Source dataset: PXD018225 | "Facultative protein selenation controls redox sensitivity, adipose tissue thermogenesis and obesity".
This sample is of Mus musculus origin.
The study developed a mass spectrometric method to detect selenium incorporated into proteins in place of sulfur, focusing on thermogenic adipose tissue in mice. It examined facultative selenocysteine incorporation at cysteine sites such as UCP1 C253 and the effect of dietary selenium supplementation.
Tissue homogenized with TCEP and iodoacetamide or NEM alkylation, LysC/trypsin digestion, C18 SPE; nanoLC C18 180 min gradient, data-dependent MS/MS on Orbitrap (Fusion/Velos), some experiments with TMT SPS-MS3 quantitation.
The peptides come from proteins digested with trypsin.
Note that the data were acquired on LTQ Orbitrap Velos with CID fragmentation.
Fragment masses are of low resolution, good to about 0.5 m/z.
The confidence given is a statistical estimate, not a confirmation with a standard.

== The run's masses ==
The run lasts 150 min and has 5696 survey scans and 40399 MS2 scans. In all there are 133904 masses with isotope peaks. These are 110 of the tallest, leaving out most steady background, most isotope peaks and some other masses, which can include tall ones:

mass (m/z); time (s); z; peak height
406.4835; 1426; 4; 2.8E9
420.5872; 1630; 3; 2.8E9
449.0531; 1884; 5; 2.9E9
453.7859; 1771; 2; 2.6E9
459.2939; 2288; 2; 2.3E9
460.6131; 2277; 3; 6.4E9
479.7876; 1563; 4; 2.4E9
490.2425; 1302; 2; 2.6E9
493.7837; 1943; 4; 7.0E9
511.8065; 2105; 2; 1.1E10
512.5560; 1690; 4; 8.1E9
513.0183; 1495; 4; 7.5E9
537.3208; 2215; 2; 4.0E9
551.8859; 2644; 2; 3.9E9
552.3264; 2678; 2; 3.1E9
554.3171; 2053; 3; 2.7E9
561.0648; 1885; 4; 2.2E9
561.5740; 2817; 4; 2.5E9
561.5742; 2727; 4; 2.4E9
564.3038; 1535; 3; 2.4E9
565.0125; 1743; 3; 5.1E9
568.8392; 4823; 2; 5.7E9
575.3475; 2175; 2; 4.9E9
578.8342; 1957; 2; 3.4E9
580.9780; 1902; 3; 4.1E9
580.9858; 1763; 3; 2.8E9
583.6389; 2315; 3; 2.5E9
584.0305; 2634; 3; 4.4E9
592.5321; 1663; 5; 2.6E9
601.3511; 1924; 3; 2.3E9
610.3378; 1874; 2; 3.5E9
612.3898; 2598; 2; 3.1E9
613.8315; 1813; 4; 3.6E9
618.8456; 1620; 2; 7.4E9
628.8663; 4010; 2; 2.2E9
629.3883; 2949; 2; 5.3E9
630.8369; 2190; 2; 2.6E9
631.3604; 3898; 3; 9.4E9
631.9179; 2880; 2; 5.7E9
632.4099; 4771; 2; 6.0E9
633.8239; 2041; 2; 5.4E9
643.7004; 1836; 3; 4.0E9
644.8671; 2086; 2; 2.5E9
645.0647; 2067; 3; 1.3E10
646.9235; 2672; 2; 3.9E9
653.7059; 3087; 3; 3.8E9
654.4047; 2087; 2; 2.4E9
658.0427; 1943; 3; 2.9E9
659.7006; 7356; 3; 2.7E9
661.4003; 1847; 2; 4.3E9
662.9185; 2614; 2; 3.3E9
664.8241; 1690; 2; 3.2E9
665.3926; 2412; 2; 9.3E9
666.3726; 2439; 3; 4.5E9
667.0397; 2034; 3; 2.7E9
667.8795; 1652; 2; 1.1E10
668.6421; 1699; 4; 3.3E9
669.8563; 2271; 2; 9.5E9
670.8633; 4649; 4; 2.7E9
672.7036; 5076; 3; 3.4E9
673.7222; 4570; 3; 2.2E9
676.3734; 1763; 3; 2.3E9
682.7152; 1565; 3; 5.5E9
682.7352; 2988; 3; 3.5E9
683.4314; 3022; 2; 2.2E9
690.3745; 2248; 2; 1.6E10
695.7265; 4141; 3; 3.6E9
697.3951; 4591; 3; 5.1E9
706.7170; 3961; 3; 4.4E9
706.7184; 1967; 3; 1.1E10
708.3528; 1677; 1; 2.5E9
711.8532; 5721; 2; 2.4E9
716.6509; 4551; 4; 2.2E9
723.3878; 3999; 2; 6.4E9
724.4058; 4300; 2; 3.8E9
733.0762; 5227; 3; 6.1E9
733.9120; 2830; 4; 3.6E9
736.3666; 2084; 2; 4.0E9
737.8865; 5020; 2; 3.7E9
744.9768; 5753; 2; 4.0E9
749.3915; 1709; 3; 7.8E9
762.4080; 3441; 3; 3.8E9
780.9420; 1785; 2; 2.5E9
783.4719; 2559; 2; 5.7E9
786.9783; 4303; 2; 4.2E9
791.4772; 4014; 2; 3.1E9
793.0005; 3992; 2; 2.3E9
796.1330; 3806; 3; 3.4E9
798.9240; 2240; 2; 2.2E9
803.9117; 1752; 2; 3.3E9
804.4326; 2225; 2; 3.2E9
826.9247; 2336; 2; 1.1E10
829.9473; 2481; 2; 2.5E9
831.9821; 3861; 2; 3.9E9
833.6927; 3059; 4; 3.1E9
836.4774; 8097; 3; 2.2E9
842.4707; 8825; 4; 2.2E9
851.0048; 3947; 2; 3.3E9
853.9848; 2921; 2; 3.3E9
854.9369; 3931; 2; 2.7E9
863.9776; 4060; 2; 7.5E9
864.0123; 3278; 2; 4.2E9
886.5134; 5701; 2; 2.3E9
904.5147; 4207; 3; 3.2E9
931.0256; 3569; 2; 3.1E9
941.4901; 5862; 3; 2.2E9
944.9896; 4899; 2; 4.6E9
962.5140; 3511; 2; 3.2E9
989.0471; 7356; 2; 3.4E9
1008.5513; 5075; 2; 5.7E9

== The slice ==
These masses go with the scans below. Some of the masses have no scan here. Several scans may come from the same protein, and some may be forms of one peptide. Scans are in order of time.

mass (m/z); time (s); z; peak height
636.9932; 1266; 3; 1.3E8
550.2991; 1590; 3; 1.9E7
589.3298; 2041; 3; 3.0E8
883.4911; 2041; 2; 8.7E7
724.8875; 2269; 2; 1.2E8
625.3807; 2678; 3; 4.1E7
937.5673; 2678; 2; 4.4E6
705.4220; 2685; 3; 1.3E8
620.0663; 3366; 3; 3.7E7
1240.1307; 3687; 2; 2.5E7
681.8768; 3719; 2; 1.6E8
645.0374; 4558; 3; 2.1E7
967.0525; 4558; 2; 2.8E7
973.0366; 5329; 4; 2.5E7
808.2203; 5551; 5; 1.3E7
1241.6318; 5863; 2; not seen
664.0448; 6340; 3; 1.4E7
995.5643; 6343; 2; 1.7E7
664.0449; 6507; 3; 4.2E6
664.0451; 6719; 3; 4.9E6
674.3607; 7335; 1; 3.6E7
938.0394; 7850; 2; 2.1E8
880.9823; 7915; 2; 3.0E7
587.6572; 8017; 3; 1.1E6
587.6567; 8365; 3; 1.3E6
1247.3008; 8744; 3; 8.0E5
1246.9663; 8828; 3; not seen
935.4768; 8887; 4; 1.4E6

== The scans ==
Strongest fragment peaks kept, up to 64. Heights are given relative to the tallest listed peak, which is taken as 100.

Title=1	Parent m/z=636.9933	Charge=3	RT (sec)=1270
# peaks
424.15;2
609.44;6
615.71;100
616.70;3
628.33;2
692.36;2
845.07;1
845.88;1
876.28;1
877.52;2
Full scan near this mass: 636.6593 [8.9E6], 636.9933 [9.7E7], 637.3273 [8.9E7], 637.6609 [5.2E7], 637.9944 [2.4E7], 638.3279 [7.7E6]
Peak identities: 424.15 = y4++; 609.44 = y8++; 692.36 = b4+
Peptide: (+229.16)-AEM(+15.99)DAAVESC(+125.05)K(+229.16)R 60%; else none of these 40%
From: Methylmalonate-semialdehyde/malonate-semialdehyde dehydrogenase [acylating], mitochondrial (Aldh6a1, Q9EQ20), if the peptide is right

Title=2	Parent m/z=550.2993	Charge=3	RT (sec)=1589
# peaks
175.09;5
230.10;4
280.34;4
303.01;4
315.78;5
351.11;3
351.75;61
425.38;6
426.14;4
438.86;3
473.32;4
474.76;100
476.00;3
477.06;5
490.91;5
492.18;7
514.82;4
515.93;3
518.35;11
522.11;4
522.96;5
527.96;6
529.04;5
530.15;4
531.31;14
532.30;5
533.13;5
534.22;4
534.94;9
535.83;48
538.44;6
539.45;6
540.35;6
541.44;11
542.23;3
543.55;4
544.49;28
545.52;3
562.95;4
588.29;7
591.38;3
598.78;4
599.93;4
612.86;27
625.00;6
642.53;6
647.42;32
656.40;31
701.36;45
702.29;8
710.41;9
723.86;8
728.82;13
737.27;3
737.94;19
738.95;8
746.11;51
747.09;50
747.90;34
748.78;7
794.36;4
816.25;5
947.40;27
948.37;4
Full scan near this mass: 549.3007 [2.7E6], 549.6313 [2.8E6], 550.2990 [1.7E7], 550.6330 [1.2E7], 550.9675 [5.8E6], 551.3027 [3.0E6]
Peak identities: 175.09 = y1+ +R; 588.29 = y4+ +YSY; 701.36 = y5+ +L; 947.40 = y7+ +MD; 531.31 = b5++; 612.86 = b6++ +Y; 656.40 = b7++ +S; 737.94 = b8++ +Y; 647.42 = b7-H2O++; 728.82 = b8-H2O++; 544.49 = prec-H2O+++; 702.29 = y5+ iso1
Peptide: (+229.16)-K(+229.16)DMDLYSYR 99%
From: Methylmalonate-semialdehyde/malonate-semialdehyde dehydrogenase [acylating], mitochondrial (Aldh6a1, Q9EQ20)

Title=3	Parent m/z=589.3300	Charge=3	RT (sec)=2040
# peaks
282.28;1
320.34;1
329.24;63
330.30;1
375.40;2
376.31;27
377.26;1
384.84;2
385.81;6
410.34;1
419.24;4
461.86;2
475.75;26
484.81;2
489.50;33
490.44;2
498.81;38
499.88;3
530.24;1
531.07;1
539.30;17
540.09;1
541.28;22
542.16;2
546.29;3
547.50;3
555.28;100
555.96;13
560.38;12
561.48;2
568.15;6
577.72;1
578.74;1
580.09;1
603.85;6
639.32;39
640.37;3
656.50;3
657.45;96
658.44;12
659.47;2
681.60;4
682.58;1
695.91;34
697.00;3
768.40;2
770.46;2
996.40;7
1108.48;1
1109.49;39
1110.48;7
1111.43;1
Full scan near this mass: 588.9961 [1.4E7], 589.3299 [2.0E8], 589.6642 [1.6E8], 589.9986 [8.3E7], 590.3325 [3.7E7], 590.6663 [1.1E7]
Peak identities: 376.31 = y1+ +K(+229.16); 489.50 = y2+ +L; 560.38 = y3+ +A; 657.45 = y4+ +P; 329.24 = y4++; 770.46 = y5+ +L; 385.81 = y5++; 768.40 = b5+; 996.40 = b6+ +C(+125.05); 498.81 = b6++; 1109.49 = b7+ +L; 555.28 = b7++; 603.85 = b8++ +P; 639.32 = b9++ +A; 695.91 = b10++ +L; 546.29 = b7-H2O++; 377.26 = y1+ iso1; 490.44 = y2+ iso1; 561.48 = y3+ iso1; 658.44 = y4+ iso1; 1110.48 = b7+ iso1
Peptide: (+229.16)-HQDASC(+125.05)LPALK(+229.16) 99%
From: Presequence protease, mitochondrial (Pitrm1, Q8K411)

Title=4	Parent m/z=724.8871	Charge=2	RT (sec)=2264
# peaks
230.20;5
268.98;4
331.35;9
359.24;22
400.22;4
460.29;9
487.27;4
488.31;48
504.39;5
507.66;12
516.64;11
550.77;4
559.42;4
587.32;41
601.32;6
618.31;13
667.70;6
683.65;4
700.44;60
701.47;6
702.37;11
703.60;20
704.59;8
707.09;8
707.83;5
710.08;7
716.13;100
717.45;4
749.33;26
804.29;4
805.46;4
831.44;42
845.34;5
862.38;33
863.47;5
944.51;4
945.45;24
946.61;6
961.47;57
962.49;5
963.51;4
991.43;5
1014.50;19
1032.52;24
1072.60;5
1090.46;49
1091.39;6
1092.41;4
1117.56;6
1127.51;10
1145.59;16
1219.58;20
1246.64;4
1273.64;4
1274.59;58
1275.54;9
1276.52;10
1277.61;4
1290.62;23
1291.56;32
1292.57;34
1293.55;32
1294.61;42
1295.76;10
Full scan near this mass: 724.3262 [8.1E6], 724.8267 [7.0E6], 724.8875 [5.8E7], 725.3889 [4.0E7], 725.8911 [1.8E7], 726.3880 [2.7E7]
Peak identities: 504.39 = y4+; 618.31 = y5+ +N; 749.33 = y6+ +M; 862.38 = y7+ +L; 961.47 = y8+ +V; 1090.46 = y9+ +E; 359.24 = b1+ +(+229.16)-E; 488.31 = b2+ +E; 587.32 = b3+ +V; 700.44 = b4+ +L; 831.44 = b5+ +M; 945.45 = b6+ +N; 1032.52 = b7+ +S; 1145.59 = b8+ +L; 1274.59 = b9+ +E; 400.22 = y3-NH3+; 487.27 = y4-NH3+; 601.32 = y5-NH3+; 845.34 = y7-NH3+; 944.51 = y8-NH3+; 1072.60 = y9-H2O+; 1014.50 = b7-H2O+; 1127.51 = b8-H2O+; 460.29 = a2+; 559.42 = a3+; 1117.56 = a8+; 1246.64 = a9+; 716.13 = prec-H2O++; 701.47 = b4+ iso1; 863.47 = y7+ iso1; 946.61 = b6+ iso1; 962.49 = y8+ iso1; 1091.39 = y9+ iso1; 1275.54 = b9+ iso1
Peptide: (+229.16)-EEVLMNSLER 99%
From: Exostosin-like 3 (Extl3, Q9WVL6)

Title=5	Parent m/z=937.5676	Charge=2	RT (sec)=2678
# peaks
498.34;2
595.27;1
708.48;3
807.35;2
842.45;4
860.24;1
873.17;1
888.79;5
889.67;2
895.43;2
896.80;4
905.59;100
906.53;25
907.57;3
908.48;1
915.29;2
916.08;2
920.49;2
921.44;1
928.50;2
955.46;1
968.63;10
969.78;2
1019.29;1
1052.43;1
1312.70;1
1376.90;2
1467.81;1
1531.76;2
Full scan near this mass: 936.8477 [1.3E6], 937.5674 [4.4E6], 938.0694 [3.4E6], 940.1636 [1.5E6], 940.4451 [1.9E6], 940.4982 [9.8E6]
Peak identities: 498.34 = y4+; 968.63 = y6+ +IK(+229.16); 928.50 = prec-H2O++; 969.78 = y6+ iso1
Peptide: (+229.16)-IAEM(+15.99)TDIK(+229.16)PILR 90%
From: Presequence protease, mitochondrial (Pitrm1, Q8K411)

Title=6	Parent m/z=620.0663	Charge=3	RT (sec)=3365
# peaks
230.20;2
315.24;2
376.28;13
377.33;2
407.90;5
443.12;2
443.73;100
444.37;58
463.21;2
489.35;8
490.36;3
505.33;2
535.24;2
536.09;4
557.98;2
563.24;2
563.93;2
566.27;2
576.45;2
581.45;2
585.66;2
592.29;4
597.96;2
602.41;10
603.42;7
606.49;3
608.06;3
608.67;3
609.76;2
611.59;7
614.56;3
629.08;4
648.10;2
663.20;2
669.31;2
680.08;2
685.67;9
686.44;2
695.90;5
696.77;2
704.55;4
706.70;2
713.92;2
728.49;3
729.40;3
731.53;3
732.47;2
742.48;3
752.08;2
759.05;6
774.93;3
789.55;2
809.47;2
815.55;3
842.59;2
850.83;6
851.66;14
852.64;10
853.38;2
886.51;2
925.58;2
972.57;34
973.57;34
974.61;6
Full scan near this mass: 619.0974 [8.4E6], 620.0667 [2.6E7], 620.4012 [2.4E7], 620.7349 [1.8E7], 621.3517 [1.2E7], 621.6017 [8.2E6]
Peak identities: 376.28 = y1+ +K(+229.16); 489.35 = y2+ +I; 602.41 = y3+ +I; 972.57 = y6+ +PSW; 886.51 = b4+; 443.73 = b4++; 629.08 = b7++ +PSW; 685.67 = b8++ +I; 377.33 = y1+ iso1; 490.36 = y2+ iso1
Peptide: (+229.16)-IAK(+229.16)DPSWIIK(+229.16) 95%
From: Presequence protease, mitochondrial (Pitrm1, Q8K411)

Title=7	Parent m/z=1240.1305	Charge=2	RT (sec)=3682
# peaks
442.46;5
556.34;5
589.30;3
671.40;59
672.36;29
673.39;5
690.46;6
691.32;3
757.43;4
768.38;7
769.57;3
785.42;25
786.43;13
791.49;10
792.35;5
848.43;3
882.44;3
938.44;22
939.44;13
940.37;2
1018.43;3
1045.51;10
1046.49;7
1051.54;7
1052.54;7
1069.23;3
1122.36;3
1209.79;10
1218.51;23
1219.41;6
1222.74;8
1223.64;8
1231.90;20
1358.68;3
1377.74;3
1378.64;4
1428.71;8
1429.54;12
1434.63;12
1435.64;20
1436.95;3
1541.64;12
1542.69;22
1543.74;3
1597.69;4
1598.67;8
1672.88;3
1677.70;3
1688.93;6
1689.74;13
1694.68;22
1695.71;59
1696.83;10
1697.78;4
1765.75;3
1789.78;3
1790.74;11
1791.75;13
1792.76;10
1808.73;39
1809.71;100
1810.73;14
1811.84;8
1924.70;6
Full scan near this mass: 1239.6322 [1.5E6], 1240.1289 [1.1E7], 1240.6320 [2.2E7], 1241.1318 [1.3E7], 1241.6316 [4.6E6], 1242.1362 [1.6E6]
Peak identities: 589.30 = y6+; 690.46 = y7+ +T; 791.49 = y8+ +T; 938.44 = y9+ +F; 1051.54 = y10+ +I; 1377.74 = y14+; 1434.63 = y15+ +G; 1597.69 = y16+ +Y; 1694.68 = y17+ +P; 1808.73 = y18+ +N; 442.46 = b2+ +(+229.16)-IV; 556.34 = b3+ +N; 671.40 = b4+ +D; 785.42 = b5+ +N; 882.44 = b6+ +P; 1045.51 = b7+ +Y; 1428.71 = b12+; 1541.64 = b13+ +I; 1688.93 = b14+ +F; 1789.78 = b15+ +T; 1677.70 = y17-NH3+; 1790.74 = y18-H2O+; 1791.75 = y18-NH3+; 768.38 = b5-NH3+; 757.43 = a5+; 1231.90 = prec-NH3++; 672.36 = b4+ iso1; 691.32 = y7+ iso1; 769.57 = b5-NH3+ iso1; 786.43 = b5+ iso1; 792.35 = y8+ iso1; 939.44 = y9+ iso1; 1046.49 = b7+ iso1; 1792.76 = y18-NH3+ iso1
Peptide: (+229.16)-IVNDNPYGN(-17.03)GTAIFTTNGATAR 70%; else none of these 30%
From: Methylmalonate-semialdehyde/malonate-semialdehyde dehydrogenase [acylating], mitochondrial (Aldh6a1, Q9EQ20), if the peptide is right

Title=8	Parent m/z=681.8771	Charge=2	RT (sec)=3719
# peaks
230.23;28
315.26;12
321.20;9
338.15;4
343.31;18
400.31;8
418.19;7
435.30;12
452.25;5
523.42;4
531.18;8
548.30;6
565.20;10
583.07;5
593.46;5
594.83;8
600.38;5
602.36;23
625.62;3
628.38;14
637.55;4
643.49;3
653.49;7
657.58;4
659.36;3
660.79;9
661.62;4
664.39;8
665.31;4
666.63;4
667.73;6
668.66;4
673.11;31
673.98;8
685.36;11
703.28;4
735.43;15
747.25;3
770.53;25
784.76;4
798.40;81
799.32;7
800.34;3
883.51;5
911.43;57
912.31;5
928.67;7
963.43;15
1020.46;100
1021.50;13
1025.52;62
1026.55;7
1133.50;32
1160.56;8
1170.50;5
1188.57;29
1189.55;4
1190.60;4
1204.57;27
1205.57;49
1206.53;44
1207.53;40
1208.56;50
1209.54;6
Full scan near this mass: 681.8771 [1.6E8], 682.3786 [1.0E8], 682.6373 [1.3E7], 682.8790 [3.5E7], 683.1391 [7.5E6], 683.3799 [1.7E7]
Peak identities: 338.15 = y2+ +YR; 452.25 = y3+ +N; 565.20 = y4+ +L; 735.43 = y6+ +GI; 963.43 = y7+ +C(+125.05); 1020.46 = y8+ +G; 343.31 = b1+ +(+229.16)-L; 400.31 = b2+ +G; 628.38 = b3+ +C(+125.05); 685.36 = b4+ +G; 798.40 = b5+ +I; 911.43 = b6+ +L; 1025.52 = b7+ +N; 1188.57 = b8+ +Y; 321.20 = y2-NH3+; 548.30 = y4-NH3+; 1170.50 = b8-H2O+; 315.26 = a1+; 600.38 = a3+; 883.51 = a6+; 1160.56 = a8+; 673.11 = prec-H2O++; 799.32 = b5+ iso1; 912.31 = b6+ iso1; 1021.50 = y8+ iso1; 1026.55 = b7+ iso1; 1189.55 = b8+ iso1
Peptide: (+229.16)-LGC(+125.05)GILNYR 99%
From: Presequence protease, mitochondrial (Pitrm1, Q8K411)

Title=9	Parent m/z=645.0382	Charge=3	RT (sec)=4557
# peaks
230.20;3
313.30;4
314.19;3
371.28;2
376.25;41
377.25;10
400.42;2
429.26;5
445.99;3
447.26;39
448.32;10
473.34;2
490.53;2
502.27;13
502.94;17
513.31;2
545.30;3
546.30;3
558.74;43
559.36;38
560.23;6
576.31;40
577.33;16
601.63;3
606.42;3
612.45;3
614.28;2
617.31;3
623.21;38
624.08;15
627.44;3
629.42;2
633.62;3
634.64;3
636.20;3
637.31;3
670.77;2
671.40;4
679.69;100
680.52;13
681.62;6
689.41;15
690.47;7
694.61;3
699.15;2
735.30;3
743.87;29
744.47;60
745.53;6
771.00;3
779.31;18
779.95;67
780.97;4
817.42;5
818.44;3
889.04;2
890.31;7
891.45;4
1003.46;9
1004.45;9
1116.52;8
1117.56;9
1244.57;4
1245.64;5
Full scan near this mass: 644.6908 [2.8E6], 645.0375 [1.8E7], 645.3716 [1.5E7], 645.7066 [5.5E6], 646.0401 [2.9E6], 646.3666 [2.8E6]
Peak identities: 376.25 = y1+ +K(+229.16); 447.26 = y2+ +A; 576.31 = y3+ +E; 689.41 = y4+ +L; 817.42 = y5+ +Q; 744.47 = y11++; 545.30 = b3+ +(+229.16)-ESV; 890.31 = b6+ +SEE; 1003.46 = b7+ +L; 502.27 = b7++; 1116.52 = b8+ +L; 558.74 = b8++; 1244.57 = b9+ +Q; 623.21 = b9++; 679.69 = b10++ +L; 743.87 = b11++ +E; 671.40 = y4-H2O+; 513.31 = y7-H2O++; 377.25 = y1+ iso1; 448.32 = y2+ iso1; 577.33 = y3+ iso1; 690.47 = y4+ iso1; 818.44 = y5+ iso1; 891.45 = b6+ iso1
Peptide: (+229.16)-ESVSEELLQLEAK(+229.16) 99%
From: Exostosin-like 3 (Extl3, Q9WVL6)

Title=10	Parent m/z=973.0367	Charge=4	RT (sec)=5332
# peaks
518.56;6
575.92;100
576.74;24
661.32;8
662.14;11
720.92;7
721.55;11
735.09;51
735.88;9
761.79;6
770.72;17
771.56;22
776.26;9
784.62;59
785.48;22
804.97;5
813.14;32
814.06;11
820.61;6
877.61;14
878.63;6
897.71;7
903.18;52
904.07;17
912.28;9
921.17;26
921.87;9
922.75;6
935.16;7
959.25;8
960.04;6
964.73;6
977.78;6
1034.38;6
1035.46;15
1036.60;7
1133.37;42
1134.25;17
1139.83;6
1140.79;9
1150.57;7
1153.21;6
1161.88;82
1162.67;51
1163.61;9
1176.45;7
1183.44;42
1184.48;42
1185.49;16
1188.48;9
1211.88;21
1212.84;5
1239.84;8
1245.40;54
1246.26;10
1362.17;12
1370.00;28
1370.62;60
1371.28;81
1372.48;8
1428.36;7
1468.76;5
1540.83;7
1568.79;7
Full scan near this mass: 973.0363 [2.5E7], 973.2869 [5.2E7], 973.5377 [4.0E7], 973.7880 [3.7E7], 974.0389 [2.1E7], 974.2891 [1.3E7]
Peak identities: 1183.44 = y7+; 1540.83 = y8+ +K(+229.16); 820.61 = y9++ +V; 877.61 = y10++ +N; 921.17 = y11++ +S; 977.78 = y12++ +I; 1034.38 = y13++ +I; 1133.37 = y15++ +PT; 1161.88 = y16++ +G; 1370.62 = y20++; 1035.46 = b5+; 518.56 = b5++; 1150.57 = b6+ +N(+0.98); 575.92 = b6++; 661.32 = b8++ +GN; 1468.76 = b9+ +F; 735.09 = b9++; 784.62 = b10++ +V; 813.14 = b11++ +G; 912.28 = b13++ +PT; 903.18 = b19+++ or b13-H2O++; 1036.60 = b5+ iso1
Peptide: (+229.16)-VK(+229.16)GYEN(+0.98)GNFVGPTIISNVK(+229.16)PSMTC(+125.05)YK(+229.16) 90%
From: Methylmalonate-semialdehyde/malonate-semialdehyde dehydrogenase [acylating], mitochondrial (Aldh6a1, Q9EQ20)

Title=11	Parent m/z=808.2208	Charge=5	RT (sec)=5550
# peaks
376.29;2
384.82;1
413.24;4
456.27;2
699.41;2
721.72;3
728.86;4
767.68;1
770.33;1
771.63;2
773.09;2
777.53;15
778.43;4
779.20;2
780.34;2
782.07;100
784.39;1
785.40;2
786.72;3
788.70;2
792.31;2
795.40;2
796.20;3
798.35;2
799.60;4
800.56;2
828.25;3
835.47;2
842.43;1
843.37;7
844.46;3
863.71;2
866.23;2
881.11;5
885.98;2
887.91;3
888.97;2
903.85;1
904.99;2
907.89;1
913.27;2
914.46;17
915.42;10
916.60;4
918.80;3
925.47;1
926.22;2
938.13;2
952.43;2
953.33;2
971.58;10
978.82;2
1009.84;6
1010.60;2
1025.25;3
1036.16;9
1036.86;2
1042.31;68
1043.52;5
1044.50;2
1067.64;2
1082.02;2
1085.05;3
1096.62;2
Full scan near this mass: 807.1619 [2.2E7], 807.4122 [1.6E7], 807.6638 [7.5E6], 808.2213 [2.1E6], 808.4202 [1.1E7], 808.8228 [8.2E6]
Peak identities: 971.58 = y23+++; 1042.31 = y25+++ +PD; 843.37 = b6+; 914.46 = b7+ +A; 1036.16 = y25-H2O+++ or y25-NH3+++; 844.46 = b6+ iso1; 915.42 = b7+ iso1
Peptide: (+229.16)-LLQDSGAPDGTLNIIHGQHDAVNFIC(+125.05)DHPDIK(+229.16) 99%
From: Methylmalonate-semialdehyde/malonate-semialdehyde dehydrogenase [acylating], mitochondrial (Aldh6a1, Q9EQ20)

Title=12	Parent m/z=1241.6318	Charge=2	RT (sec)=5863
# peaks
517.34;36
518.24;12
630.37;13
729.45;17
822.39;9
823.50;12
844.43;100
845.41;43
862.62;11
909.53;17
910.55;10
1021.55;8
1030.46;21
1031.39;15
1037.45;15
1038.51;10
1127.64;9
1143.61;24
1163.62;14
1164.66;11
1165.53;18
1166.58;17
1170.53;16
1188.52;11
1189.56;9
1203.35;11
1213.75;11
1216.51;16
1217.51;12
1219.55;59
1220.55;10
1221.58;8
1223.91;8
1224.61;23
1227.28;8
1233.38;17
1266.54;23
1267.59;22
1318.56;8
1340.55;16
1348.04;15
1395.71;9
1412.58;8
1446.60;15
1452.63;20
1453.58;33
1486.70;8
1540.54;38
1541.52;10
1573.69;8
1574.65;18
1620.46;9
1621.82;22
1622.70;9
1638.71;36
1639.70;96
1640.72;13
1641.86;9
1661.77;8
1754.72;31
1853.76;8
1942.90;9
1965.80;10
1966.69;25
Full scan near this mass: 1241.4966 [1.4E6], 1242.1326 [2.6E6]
Peak identities: 822.39 = y5+; 909.53 = y6+ +S; 1037.45 = y7+ +Q; 1165.53 = y8+ +Q; 1266.54 = y9+ +T; 1452.63 = y10+ +W; 1638.71 = y11+ +W; 1965.80 = y14+ +LVD; 517.34 = b3+ +(+229.16)-DGD; 630.37 = b4+ +L; 729.45 = b5+ +V; 844.43 = b6+ +D; 1030.46 = b7+ +W; 1216.51 = b8+ +W; 1573.69 = b11+ +TQQ; 1621.82 = y11-NH3+; 1942.90 = b15-NH3+; 1188.52 = a8+; 1233.38 = prec-NH3++; 518.24 = b3+ iso1; 845.41 = b6+ iso1; 910.55 = y6+ iso1; 1031.39 = b7+ iso1; 1038.51 = y7+ iso1; 1217.51 = b8+ iso1; 1267.59 = y9+ iso1; 1622.70 = y11-NH3+ iso1
Peptide: (+229.16)-DGDLVDWWTQQSANNFK(+229.16) 99%
From: Neprilysin (Mme, Q61391)

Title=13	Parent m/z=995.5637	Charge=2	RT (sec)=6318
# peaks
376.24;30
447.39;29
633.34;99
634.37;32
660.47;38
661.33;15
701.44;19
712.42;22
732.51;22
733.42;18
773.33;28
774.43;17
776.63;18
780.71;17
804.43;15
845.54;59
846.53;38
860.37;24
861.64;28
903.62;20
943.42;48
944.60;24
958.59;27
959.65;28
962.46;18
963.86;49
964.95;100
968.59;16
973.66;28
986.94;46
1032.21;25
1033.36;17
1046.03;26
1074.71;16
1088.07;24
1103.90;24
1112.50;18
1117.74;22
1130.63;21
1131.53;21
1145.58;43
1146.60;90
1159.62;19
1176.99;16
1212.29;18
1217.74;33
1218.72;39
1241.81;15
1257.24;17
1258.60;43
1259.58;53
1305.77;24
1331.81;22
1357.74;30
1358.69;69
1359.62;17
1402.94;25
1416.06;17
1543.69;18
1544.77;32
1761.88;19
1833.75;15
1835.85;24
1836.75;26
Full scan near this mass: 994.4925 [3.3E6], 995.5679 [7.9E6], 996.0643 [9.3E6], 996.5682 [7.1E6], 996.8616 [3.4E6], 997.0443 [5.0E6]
Peak identities: 376.24 = y1+ +K(+229.16); 447.39 = y2+ +A; 633.34 = y4+ +GE; 732.51 = y5+ +V; 845.54 = y6+ +L; 958.59 = y7+ +I; 1130.63 = y9+ +TA; 1217.74 = y10+ +S; 701.44 = y12++ +AL; 660.47 = b3+ +(+229.16)-C(+125.05)MA; 773.33 = b4+ +L; 860.37 = b5+ +S; 1145.58 = b8+ +TAI; 1258.60 = b9+ +L; 1357.74 = b10+ +V; 1543.69 = b12+ +GE; 943.42 = b6-H2O+; 986.94 = prec-H2O++; 634.37 = y4+ iso1; 661.33 = b3+ iso1; 774.43 = b4+ iso1; 846.53 = y6+ iso1; 944.60 = b6-H2O+ iso1
Peptide: (+229.16)-C(+125.05)MALSTAILVGEAK(+229.16) 99%
From: Methylmalonate-semialdehyde/malonate-semialdehyde dehydrogenase [acylating], mitochondrial (Aldh6a1, Q9EQ20)

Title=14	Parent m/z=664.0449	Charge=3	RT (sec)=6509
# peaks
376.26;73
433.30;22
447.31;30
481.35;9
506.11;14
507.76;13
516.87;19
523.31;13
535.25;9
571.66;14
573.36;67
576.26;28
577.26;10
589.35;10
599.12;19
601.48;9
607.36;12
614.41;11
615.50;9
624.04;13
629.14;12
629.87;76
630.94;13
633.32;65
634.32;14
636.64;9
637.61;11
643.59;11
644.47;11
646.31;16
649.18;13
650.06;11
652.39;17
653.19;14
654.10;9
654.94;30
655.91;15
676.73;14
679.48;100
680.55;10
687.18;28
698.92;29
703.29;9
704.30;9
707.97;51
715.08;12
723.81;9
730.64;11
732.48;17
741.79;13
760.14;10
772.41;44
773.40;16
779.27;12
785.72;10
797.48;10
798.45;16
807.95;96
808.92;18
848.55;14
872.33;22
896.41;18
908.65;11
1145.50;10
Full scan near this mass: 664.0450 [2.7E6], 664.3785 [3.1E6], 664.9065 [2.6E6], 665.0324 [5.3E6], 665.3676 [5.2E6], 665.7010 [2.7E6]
Same neutral mass as scan 13, in a different charge state, but 3 min later. The peaks in common include scan 13's b8+, y1+, y2+, y4+ and y5+.
Peak identities: 376.26 = y1+ +K(+229.16); 447.31 = y2+ +A; 576.26 = y3+ +E; 633.32 = y4+ +G; 732.48 = y5+ +V; 589.35 = b2+ +(+229.16)-C(+125.05)M; 516.87 = b7++; 1145.50 = b8+ +I; 573.36 = b8++; 629.87 = b9++ +L; 679.48 = b10++ +V; 707.97 = b11++ +G; 772.41 = b12++ +E; 807.95 = b13++ +A; 577.26 = y3+ iso1; 634.32 = y4+ iso1
Peptide: (+229.16)-C(+125.05)MALSTAILVGEAK(+229.16) 99%
From: Methylmalonate-semialdehyde/malonate-semialdehyde dehydrogenase [acylating], mitochondrial (Aldh6a1, Q9EQ20)

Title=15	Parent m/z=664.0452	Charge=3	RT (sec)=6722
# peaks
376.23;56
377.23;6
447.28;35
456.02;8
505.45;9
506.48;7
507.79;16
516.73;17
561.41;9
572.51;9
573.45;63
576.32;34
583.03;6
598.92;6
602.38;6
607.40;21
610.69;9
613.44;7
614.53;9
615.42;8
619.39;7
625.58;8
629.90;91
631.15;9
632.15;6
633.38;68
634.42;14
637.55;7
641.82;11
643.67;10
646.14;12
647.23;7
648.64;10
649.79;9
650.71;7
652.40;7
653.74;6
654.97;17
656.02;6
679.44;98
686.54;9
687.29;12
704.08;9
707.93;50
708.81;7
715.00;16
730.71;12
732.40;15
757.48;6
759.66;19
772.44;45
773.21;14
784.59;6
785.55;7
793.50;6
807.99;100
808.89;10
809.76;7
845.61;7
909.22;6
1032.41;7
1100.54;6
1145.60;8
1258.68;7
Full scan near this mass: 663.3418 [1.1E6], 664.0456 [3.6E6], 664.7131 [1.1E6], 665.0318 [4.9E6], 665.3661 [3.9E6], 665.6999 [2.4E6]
Same precursor as scan 14, but 4 min later. The peaks in common include scan 14's b11++, b12++, b13++, y1+, y2+, y3+, y4+ and y5+.
Peak identities: 376.23 = y1+ +K(+229.16); 447.28 = y2+ +A; 576.32 = y3+ +E; 633.38 = y4+ +G; 732.40 = y5+ +V; 845.61 = y6+ +L; 1032.41 = b7+; 516.73 = b7++; 1145.60 = b8+ +I; 573.45 = b8++; 1258.68 = b9+ +L; 629.90 = b9++; 679.44 = b10++ +V; 707.93 = b11++ +G; 772.44 = b12++ +E; 807.99 = b13++ +A; 507.79 = b7-H2O++; 377.23 = y1+ iso1; 634.42 = y4+ iso1
Peptide: (+229.16)-C(+125.05)MALSTAILVGEAK(+229.16) 99%
From: Methylmalonate-semialdehyde/malonate-semialdehyde dehydrogenase [acylating], mitochondrial (Aldh6a1, Q9EQ20)

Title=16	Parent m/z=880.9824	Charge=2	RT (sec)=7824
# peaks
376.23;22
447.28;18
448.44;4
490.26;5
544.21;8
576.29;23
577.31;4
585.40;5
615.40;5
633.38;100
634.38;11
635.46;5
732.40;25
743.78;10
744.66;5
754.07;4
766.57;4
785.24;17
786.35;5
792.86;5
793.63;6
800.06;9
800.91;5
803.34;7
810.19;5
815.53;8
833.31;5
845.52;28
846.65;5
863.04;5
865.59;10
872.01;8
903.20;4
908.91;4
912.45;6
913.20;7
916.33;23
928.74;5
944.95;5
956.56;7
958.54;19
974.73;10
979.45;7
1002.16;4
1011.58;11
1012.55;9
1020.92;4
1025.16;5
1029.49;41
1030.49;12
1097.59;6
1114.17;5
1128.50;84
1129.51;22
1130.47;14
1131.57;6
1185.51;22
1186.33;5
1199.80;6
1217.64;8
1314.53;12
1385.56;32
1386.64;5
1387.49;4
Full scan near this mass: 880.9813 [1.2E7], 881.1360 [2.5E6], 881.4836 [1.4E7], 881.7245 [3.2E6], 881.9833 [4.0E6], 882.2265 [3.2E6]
Compared with scan 13, this peptide measures about 229.16 Da lighter. Shared peaks include scan 13's y1+, y2+, y4+, y5+, y6+, y7+ and y10+. Shifted by that mass: that scan's b4+ to 544.21, b8+ to 916.33, b10+ to 1128.50, b12+ to 1314.53.
Peak identities: 376.23 = y1+ +K(+229.16); 447.28 = y2+ +A; 576.29 = y3+ +E; 633.38 = y4+ +G; 732.40 = y5+ +V; 845.52 = y6+ +L; 958.54 = y7+ +I; 1217.64 = y10+ +STA; 544.21 = b4+; 803.34 = b7+ +STA; 916.33 = b8+ +I; 1128.50 = b10+ +LV; 1185.51 = b11+ +G; 1314.53 = b12+ +E; 1385.56 = b13+ +A; 615.40 = y4-H2O+; 1011.58 = y8-H2O+; 785.24 = b7-H2O+; 1029.49 = y8+ or b9+; 872.01 = prec-H2O++; 448.44 = y2+ iso1; 577.31 = y3+ iso1; 634.38 = y4+ iso1; 786.35 = b7-H2O+ iso1; 846.65 = y6+ iso1; 1129.51 = b10+ iso1; 1186.33 = b11+ iso1; 1386.64 = b13+ iso1
Peptide: C(+125.05)MALSTAILVGEAK(+229.16) 99%
From: Methylmalonate-semialdehyde/malonate-semialdehyde dehydrogenase [acylating], mitochondrial (Aldh6a1, Q9EQ20)

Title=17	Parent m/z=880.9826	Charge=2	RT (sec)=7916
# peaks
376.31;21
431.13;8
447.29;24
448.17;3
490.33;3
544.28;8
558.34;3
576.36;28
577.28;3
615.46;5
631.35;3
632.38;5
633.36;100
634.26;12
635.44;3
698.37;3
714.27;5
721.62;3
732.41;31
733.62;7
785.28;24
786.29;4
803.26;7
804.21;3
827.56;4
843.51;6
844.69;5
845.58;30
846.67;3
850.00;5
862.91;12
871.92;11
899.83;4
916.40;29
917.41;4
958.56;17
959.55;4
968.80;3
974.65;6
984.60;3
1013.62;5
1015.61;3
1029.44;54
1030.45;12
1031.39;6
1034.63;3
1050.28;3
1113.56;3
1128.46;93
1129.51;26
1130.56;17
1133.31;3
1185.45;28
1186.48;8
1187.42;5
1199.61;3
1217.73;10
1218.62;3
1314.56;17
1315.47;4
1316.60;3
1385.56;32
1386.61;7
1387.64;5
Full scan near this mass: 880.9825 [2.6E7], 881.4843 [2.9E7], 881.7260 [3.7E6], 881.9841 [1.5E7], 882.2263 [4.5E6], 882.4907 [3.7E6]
Same precursor as scan 16, but 2 min later. Recurring here: scan 16's b13+, y1+, y2+, y3+, y4+, y6+, y7+ and y10+.
Peak identities: 376.31 = y1+ +K(+229.16); 447.29 = y2+ +A; 576.36 = y3+ +E; 633.36 = y4+ +G; 845.58 = y6+ +LV; 958.56 = y7+ +I; 1217.73 = y10+ +STA; 431.13 = b3+ +C(+125.05)MA; 544.28 = b4+ +L; 631.35 = b5+ +S; 803.26 = b7+ +TA; 916.40 = b8+ +I; 1128.46 = b10+ +LV; 1185.45 = b11+ +G; 1314.56 = b12+ +E; 1385.56 = b13+ +A; 558.34 = y3-H2O+; 615.46 = y4-H2O+; 827.56 = y6-H2O+; 1113.56 = y9-NH3+; 1199.61 = y10-H2O+; 785.28 = b7-H2O+; 732.41 = y5+ or b6+; 1029.44 = b9+ or y8+; 871.92 = prec-H2O++; 448.17 = y2+ iso1; 577.28 = y3+ iso1; 634.26 = y4+ iso1; 786.29 = b7-H2O+ iso1; 804.21 = b7+ iso1; 846.67 = y6+ iso1; 917.41 = b8+ iso1; 959.55 = y7+ iso1; 1129.51 = b10+ iso1; 1186.48 = b11+ iso1; 1218.62 = y10+ iso1; 1315.47 = b12+ iso1; 1386.61 = b13+ iso1
Peptide: C(+125.05)MALSTAILVGEAK(+229.16) 99%
From: Methylmalonate-semialdehyde/malonate-semialdehyde dehydrogenase [acylating], mitochondrial (Aldh6a1, Q9EQ20)

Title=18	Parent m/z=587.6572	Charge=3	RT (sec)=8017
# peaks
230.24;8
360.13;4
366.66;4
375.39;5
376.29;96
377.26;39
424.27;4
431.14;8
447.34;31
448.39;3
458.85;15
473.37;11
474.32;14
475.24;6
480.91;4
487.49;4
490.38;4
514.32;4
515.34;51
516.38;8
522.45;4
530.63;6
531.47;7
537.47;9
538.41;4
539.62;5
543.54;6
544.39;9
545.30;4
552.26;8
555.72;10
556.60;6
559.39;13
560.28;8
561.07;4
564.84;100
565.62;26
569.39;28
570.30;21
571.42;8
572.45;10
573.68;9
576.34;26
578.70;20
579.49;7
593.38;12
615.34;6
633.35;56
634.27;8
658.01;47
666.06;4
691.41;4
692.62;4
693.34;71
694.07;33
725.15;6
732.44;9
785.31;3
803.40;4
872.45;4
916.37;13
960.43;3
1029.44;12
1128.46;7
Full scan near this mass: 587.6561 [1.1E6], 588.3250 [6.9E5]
The same neutral mass as scan 16, in a different charge state, but 3 min later. Shared peaks include that scan's b7+, b8+, b10+, y1+, y2+, y3+, y4+ and y5+.
Peak identities: 376.29 = y1+ +K(+229.16); 447.34 = y2+ +A; 576.34 = y3+ +E; 633.35 = y4+ +G; 732.44 = y5+ +V; 666.06 = y11++; 360.13 = b2+ +C(+125.05)M; 431.14 = b3+ +A; 803.40 = b7+; 916.37 = b8+ +I; 458.85 = b8++; 1029.44 = b9+ +L; 1128.46 = b10+ +V; 564.84 = b10++; 593.38 = b11++ +G; 658.01 = b12++ +E; 693.34 = b13++ +A; 559.39 = y3-NH3+; 615.34 = y4-H2O+; 785.31 = b7-H2O+; 555.72 = b10-H2O++; 515.34 = y8++ or b9++; 448.39 = y2+ iso1; 634.27 = y4+ iso1
Peptide: C(+125.05)MALSTAILVGEAK(+229.16) 99%
From: Methylmalonate-semialdehyde/malonate-semialdehyde dehydrogenase [acylating], mitochondrial (Aldh6a1, Q9EQ20)

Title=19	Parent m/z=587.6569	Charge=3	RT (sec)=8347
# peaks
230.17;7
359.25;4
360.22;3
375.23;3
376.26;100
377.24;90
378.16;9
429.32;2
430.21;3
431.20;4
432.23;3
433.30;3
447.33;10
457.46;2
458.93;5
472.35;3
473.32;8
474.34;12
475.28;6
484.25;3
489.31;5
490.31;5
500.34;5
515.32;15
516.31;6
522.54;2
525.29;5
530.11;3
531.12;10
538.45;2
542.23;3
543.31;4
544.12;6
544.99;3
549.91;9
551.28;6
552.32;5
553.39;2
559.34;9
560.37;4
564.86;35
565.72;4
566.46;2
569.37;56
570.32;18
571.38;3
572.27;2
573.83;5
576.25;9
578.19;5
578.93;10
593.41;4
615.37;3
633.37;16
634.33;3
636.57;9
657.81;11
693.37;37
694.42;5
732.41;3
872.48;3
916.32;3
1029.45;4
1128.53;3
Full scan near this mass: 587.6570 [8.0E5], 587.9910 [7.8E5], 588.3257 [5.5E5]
Same precursor as scan 18, but 6 min later. Shared peaks include scan 18's b10++, b11++, b12++, b13++, y1+, y2+, y3+ and y4+.
Peak identities: 376.26 = y1+ +K(+229.16); 447.33 = y2+ +A; 576.25 = y3+ +E; 633.37 = y4+ +G; 431.20 = b3+ +C(+125.05)MA; 544.12 = b4+ +L; 916.32 = b8+; 1029.45 = b9+ +L; 1128.53 = b10+ +V; 564.86 = b10++; 593.41 = b11++ +G; 657.81 = b12++ +E; 693.37 = b13++ +A; 359.25 = y1-NH3+; 429.32 = y2-H2O+; 559.34 = y3-NH3+; 615.37 = y4-H2O+; 515.32 = y8++ or b9++; 560.37 = y3-NH3+ iso1; 634.33 = y4+ iso1
Peptide: C(+125.05)MALSTAILVGEAK(+229.16) 99%
From: Methylmalonate-semialdehyde/malonate-semialdehyde dehydrogenase [acylating], mitochondrial (Aldh6a1, Q9EQ20)

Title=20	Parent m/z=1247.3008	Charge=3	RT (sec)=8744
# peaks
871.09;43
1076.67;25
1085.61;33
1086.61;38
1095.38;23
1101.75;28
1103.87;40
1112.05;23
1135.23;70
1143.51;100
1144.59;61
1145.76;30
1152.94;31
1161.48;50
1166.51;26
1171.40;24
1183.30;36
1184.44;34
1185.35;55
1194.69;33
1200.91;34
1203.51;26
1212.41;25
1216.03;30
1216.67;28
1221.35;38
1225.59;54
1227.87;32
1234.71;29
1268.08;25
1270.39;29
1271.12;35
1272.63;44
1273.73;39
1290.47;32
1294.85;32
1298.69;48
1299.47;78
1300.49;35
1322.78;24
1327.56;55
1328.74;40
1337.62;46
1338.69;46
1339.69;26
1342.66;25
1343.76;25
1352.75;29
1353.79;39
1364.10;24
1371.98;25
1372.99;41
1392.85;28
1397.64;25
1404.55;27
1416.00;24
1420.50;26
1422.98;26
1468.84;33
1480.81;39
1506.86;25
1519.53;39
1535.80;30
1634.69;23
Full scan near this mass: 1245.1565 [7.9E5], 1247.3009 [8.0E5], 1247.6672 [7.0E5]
Peak identities: 1143.51 = y7+; 1272.63 = y8+ +E; 1270.39 = y18++; 1299.47 = y19++ +G; 1519.53 = y24++; 1085.61 = b9+; 1298.69 = b22++; 1327.56 = b12+ or y20++; 1144.59 = y7+ iso1; 1273.73 = y8+ iso1
Peptide: (+229.16)-SSPSLSILAGGQC(+125.05)NESVGYYVEPC(+125.05)IIESK(+229.16) at M+1 85%; else none of these 15%
From: Delta-1-pyrroline-5-carboxylate dehydrogenase, mitochondrial (Aldh4a1, Q8CHT0)

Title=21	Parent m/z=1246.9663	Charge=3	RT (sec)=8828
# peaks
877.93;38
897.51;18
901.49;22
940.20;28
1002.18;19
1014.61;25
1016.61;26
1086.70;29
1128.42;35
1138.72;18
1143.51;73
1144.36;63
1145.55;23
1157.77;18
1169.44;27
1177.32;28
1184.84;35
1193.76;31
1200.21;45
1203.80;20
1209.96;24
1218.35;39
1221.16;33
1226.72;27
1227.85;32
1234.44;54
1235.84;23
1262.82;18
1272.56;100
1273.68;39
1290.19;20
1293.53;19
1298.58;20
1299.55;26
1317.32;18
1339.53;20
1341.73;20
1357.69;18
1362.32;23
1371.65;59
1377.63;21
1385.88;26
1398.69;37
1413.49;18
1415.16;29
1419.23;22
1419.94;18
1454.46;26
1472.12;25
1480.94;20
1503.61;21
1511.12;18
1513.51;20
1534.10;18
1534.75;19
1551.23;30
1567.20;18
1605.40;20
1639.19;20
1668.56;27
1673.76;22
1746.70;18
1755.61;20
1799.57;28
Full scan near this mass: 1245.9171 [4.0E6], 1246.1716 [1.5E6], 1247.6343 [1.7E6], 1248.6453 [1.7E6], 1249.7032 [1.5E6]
Peak identities: 1143.51 = y7+; 1272.56 = y8+ +E; 1371.65 = y9+ +V; 1534.75 = y10+ +Y; 877.93 = y12++ +GY; 1419.94 = y22++; 1668.56 = y27++; 901.49 = b7+; 1014.61 = b8+ +L; 1184.84 = b20++; 1234.44 = b21++ +V; 1298.58 = b22++ +E; 1639.19 = b27++; 1299.55 = y19++ or a12+; 1144.36 = y7+ iso1; 1273.68 = y8+ iso1
Peptide: (+229.16)-SSPSLSILAGGQC(+125.05)NESVGYYVEPC(+125.05)IIESK(+229.16) 90%
From: Delta-1-pyrroline-5-carboxylate dehydrogenase, mitochondrial (Aldh4a1, Q8CHT0)

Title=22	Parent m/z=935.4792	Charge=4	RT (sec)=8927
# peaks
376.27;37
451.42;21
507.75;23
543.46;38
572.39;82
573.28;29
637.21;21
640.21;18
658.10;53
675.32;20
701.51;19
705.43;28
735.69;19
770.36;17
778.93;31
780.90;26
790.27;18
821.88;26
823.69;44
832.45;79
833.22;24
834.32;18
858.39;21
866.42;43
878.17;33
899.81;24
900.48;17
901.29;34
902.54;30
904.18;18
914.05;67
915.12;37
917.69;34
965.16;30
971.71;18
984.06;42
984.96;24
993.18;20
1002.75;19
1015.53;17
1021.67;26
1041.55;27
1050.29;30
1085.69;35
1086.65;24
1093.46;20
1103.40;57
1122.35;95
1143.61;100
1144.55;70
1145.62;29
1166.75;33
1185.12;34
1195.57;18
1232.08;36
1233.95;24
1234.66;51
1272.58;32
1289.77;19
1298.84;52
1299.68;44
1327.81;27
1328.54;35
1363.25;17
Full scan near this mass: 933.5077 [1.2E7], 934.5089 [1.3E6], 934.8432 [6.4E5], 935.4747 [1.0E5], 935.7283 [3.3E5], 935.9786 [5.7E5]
The same neutral mass as scan 21, at another charge, but 2 min later. Shared peaks include that scan's b21++, b22++, y7+, y8+ and y12++.
Peak identities: 376.27 = y1+ +K(+229.16); 705.43 = y4+ +IES; 1143.61 = y7+ +PC(+125.05)I; 1272.58 = y8+ +E; 878.17 = y12++; 1363.25 = y21++; 701.51 = b5+; 451.42 = b7++ +SI; 1085.69 = b9+ +LA; 899.81 = b15++; 993.18 = b17++ +SV; 1021.67 = b18++ +G; 1103.40 = b19++ +Y; 1233.95 = b21++ +YV; 1298.84 = b22++ +E; 770.36 = b6-H2O+; 984.06 = b17-H2O++; 1289.77 = b22-H2O++; 1327.81 = b12+ or y20++; 1086.65 = b9+ iso1; 1144.55 = y7+ iso1
Peptide: (+229.16)-SSPSLSILAGGQC(+125.05)NESVGYYVEPC(+125.05)IIESK(+229.16) 90%
From: Delta-1-pyrroline-5-carboxylate dehydrogenase, mitochondrial (Aldh4a1, Q8CHT0)

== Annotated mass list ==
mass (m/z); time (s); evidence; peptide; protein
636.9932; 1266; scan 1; (+229.16)-AEM(+15.99)DAAVESC(+125.05)K(+229.16)R (uncertain); Aldh6a1, if the peptide is right
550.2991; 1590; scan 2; (+229.16)-K(+229.16)DMDLYSYR; Aldh6a1
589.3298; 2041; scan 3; (+229.16)-HQDASC(+125.05)LPALK(+229.16); Pitrm1
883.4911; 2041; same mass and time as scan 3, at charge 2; (+229.16)-HQDASC(+125.05)LPALK(+229.16); Pitrm1
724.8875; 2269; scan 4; (+229.16)-EEVLMNSLER; Extl3
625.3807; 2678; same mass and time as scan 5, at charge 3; (+229.16)-IAEM(+15.99)TDIK(+229.16)PILR; Pitrm1
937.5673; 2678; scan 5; (+229.16)-IAEM(+15.99)TDIK(+229.16)PILR; Pitrm1
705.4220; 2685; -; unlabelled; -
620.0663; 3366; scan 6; (+229.16)-IAK(+229.16)DPSWIIK(+229.16); Pitrm1
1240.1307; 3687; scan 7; (+229.16)-IVNDNPYGN(-17.03)GTAIFTTNGATAR (uncertain); Aldh6a1, if the peptide is right
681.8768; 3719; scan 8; (+229.16)-LGC(+125.05)GILNYR; Pitrm1
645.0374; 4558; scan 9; (+229.16)-ESVSEELLQLEAK(+229.16); Extl3
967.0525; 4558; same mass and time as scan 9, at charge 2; (+229.16)-ESVSEELLQLEAK(+229.16); Extl3
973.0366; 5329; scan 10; (+229.16)-VK(+229.16)GYEN(+0.98)GNFVGPTIISNVK(+229.16)PSMTC(+125.05)YK(+229.16); Aldh6a1
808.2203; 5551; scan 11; (+229.16)-LLQDSGAPDGTLNIIHGQHDAVNFIC(+125.05)DHPDIK(+229.16); Aldh6a1
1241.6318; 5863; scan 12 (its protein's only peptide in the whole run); (+229.16)-DGDLVDWWTQQSANNFK(+229.16); Mme (rests on one peptide)
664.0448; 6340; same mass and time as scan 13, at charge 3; (+229.16)-C(+125.05)MALSTAILVGEAK(+229.16); Aldh6a1
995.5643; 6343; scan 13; (+229.16)-C(+125.05)MALSTAILVGEAK(+229.16); Aldh6a1
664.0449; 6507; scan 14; (+229.16)-C(+125.05)MALSTAILVGEAK(+229.16); Aldh6a1
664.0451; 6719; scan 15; (+229.16)-C(+125.05)MALSTAILVGEAK(+229.16); Aldh6a1
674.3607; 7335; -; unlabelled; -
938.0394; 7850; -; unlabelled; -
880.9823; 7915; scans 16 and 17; C(+125.05)MALSTAILVGEAK(+229.16); Aldh6a1
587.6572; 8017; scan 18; C(+125.05)MALSTAILVGEAK(+229.16); Aldh6a1
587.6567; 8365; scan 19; C(+125.05)MALSTAILVGEAK(+229.16); Aldh6a1
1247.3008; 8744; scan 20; (+229.16)-SSPSLSILAGGQC(+125.05)NESVGYYVEPC(+125.05)IIESK(+229.16) at M+1; Aldh4a1
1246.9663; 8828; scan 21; (+229.16)-SSPSLSILAGGQC(+125.05)NESVGYYVEPC(+125.05)IIESK(+229.16); Aldh4a1
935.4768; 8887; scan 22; (+229.16)-SSPSLSILAGGQC(+125.05)NESVGYYVEPC(+125.05)IIESK(+229.16); Aldh4a1

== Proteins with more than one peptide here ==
- Scans 2, 10, 11, 13, 14, 15, 16, 17, 18 and 19: 4 peptides of Methylmalonate-semialdehyde/malonate-semialdehyde dehydrogenase [acylating], mitochondrial (Aldh6a1, Q9EQ20). These scans cover residues 165-173, 224-255, 317-330 and 390-415 of its 535 residues. Scans 1 and 7 may belong here too.
- Scans 3, 5, 6 and 8: 4 peptides of Presequence protease, mitochondrial (Pitrm1, Q8K411). These scans cover residues 551-561, 625-633, 752-763 and 1027-1036 of its 1036 residues.
- Scans 4 and 9: 2 peptides of Exostosin-like 3 (Extl3, Q9WVL6). These scans cover residues 87-99 and 672-681 of its 918 residues.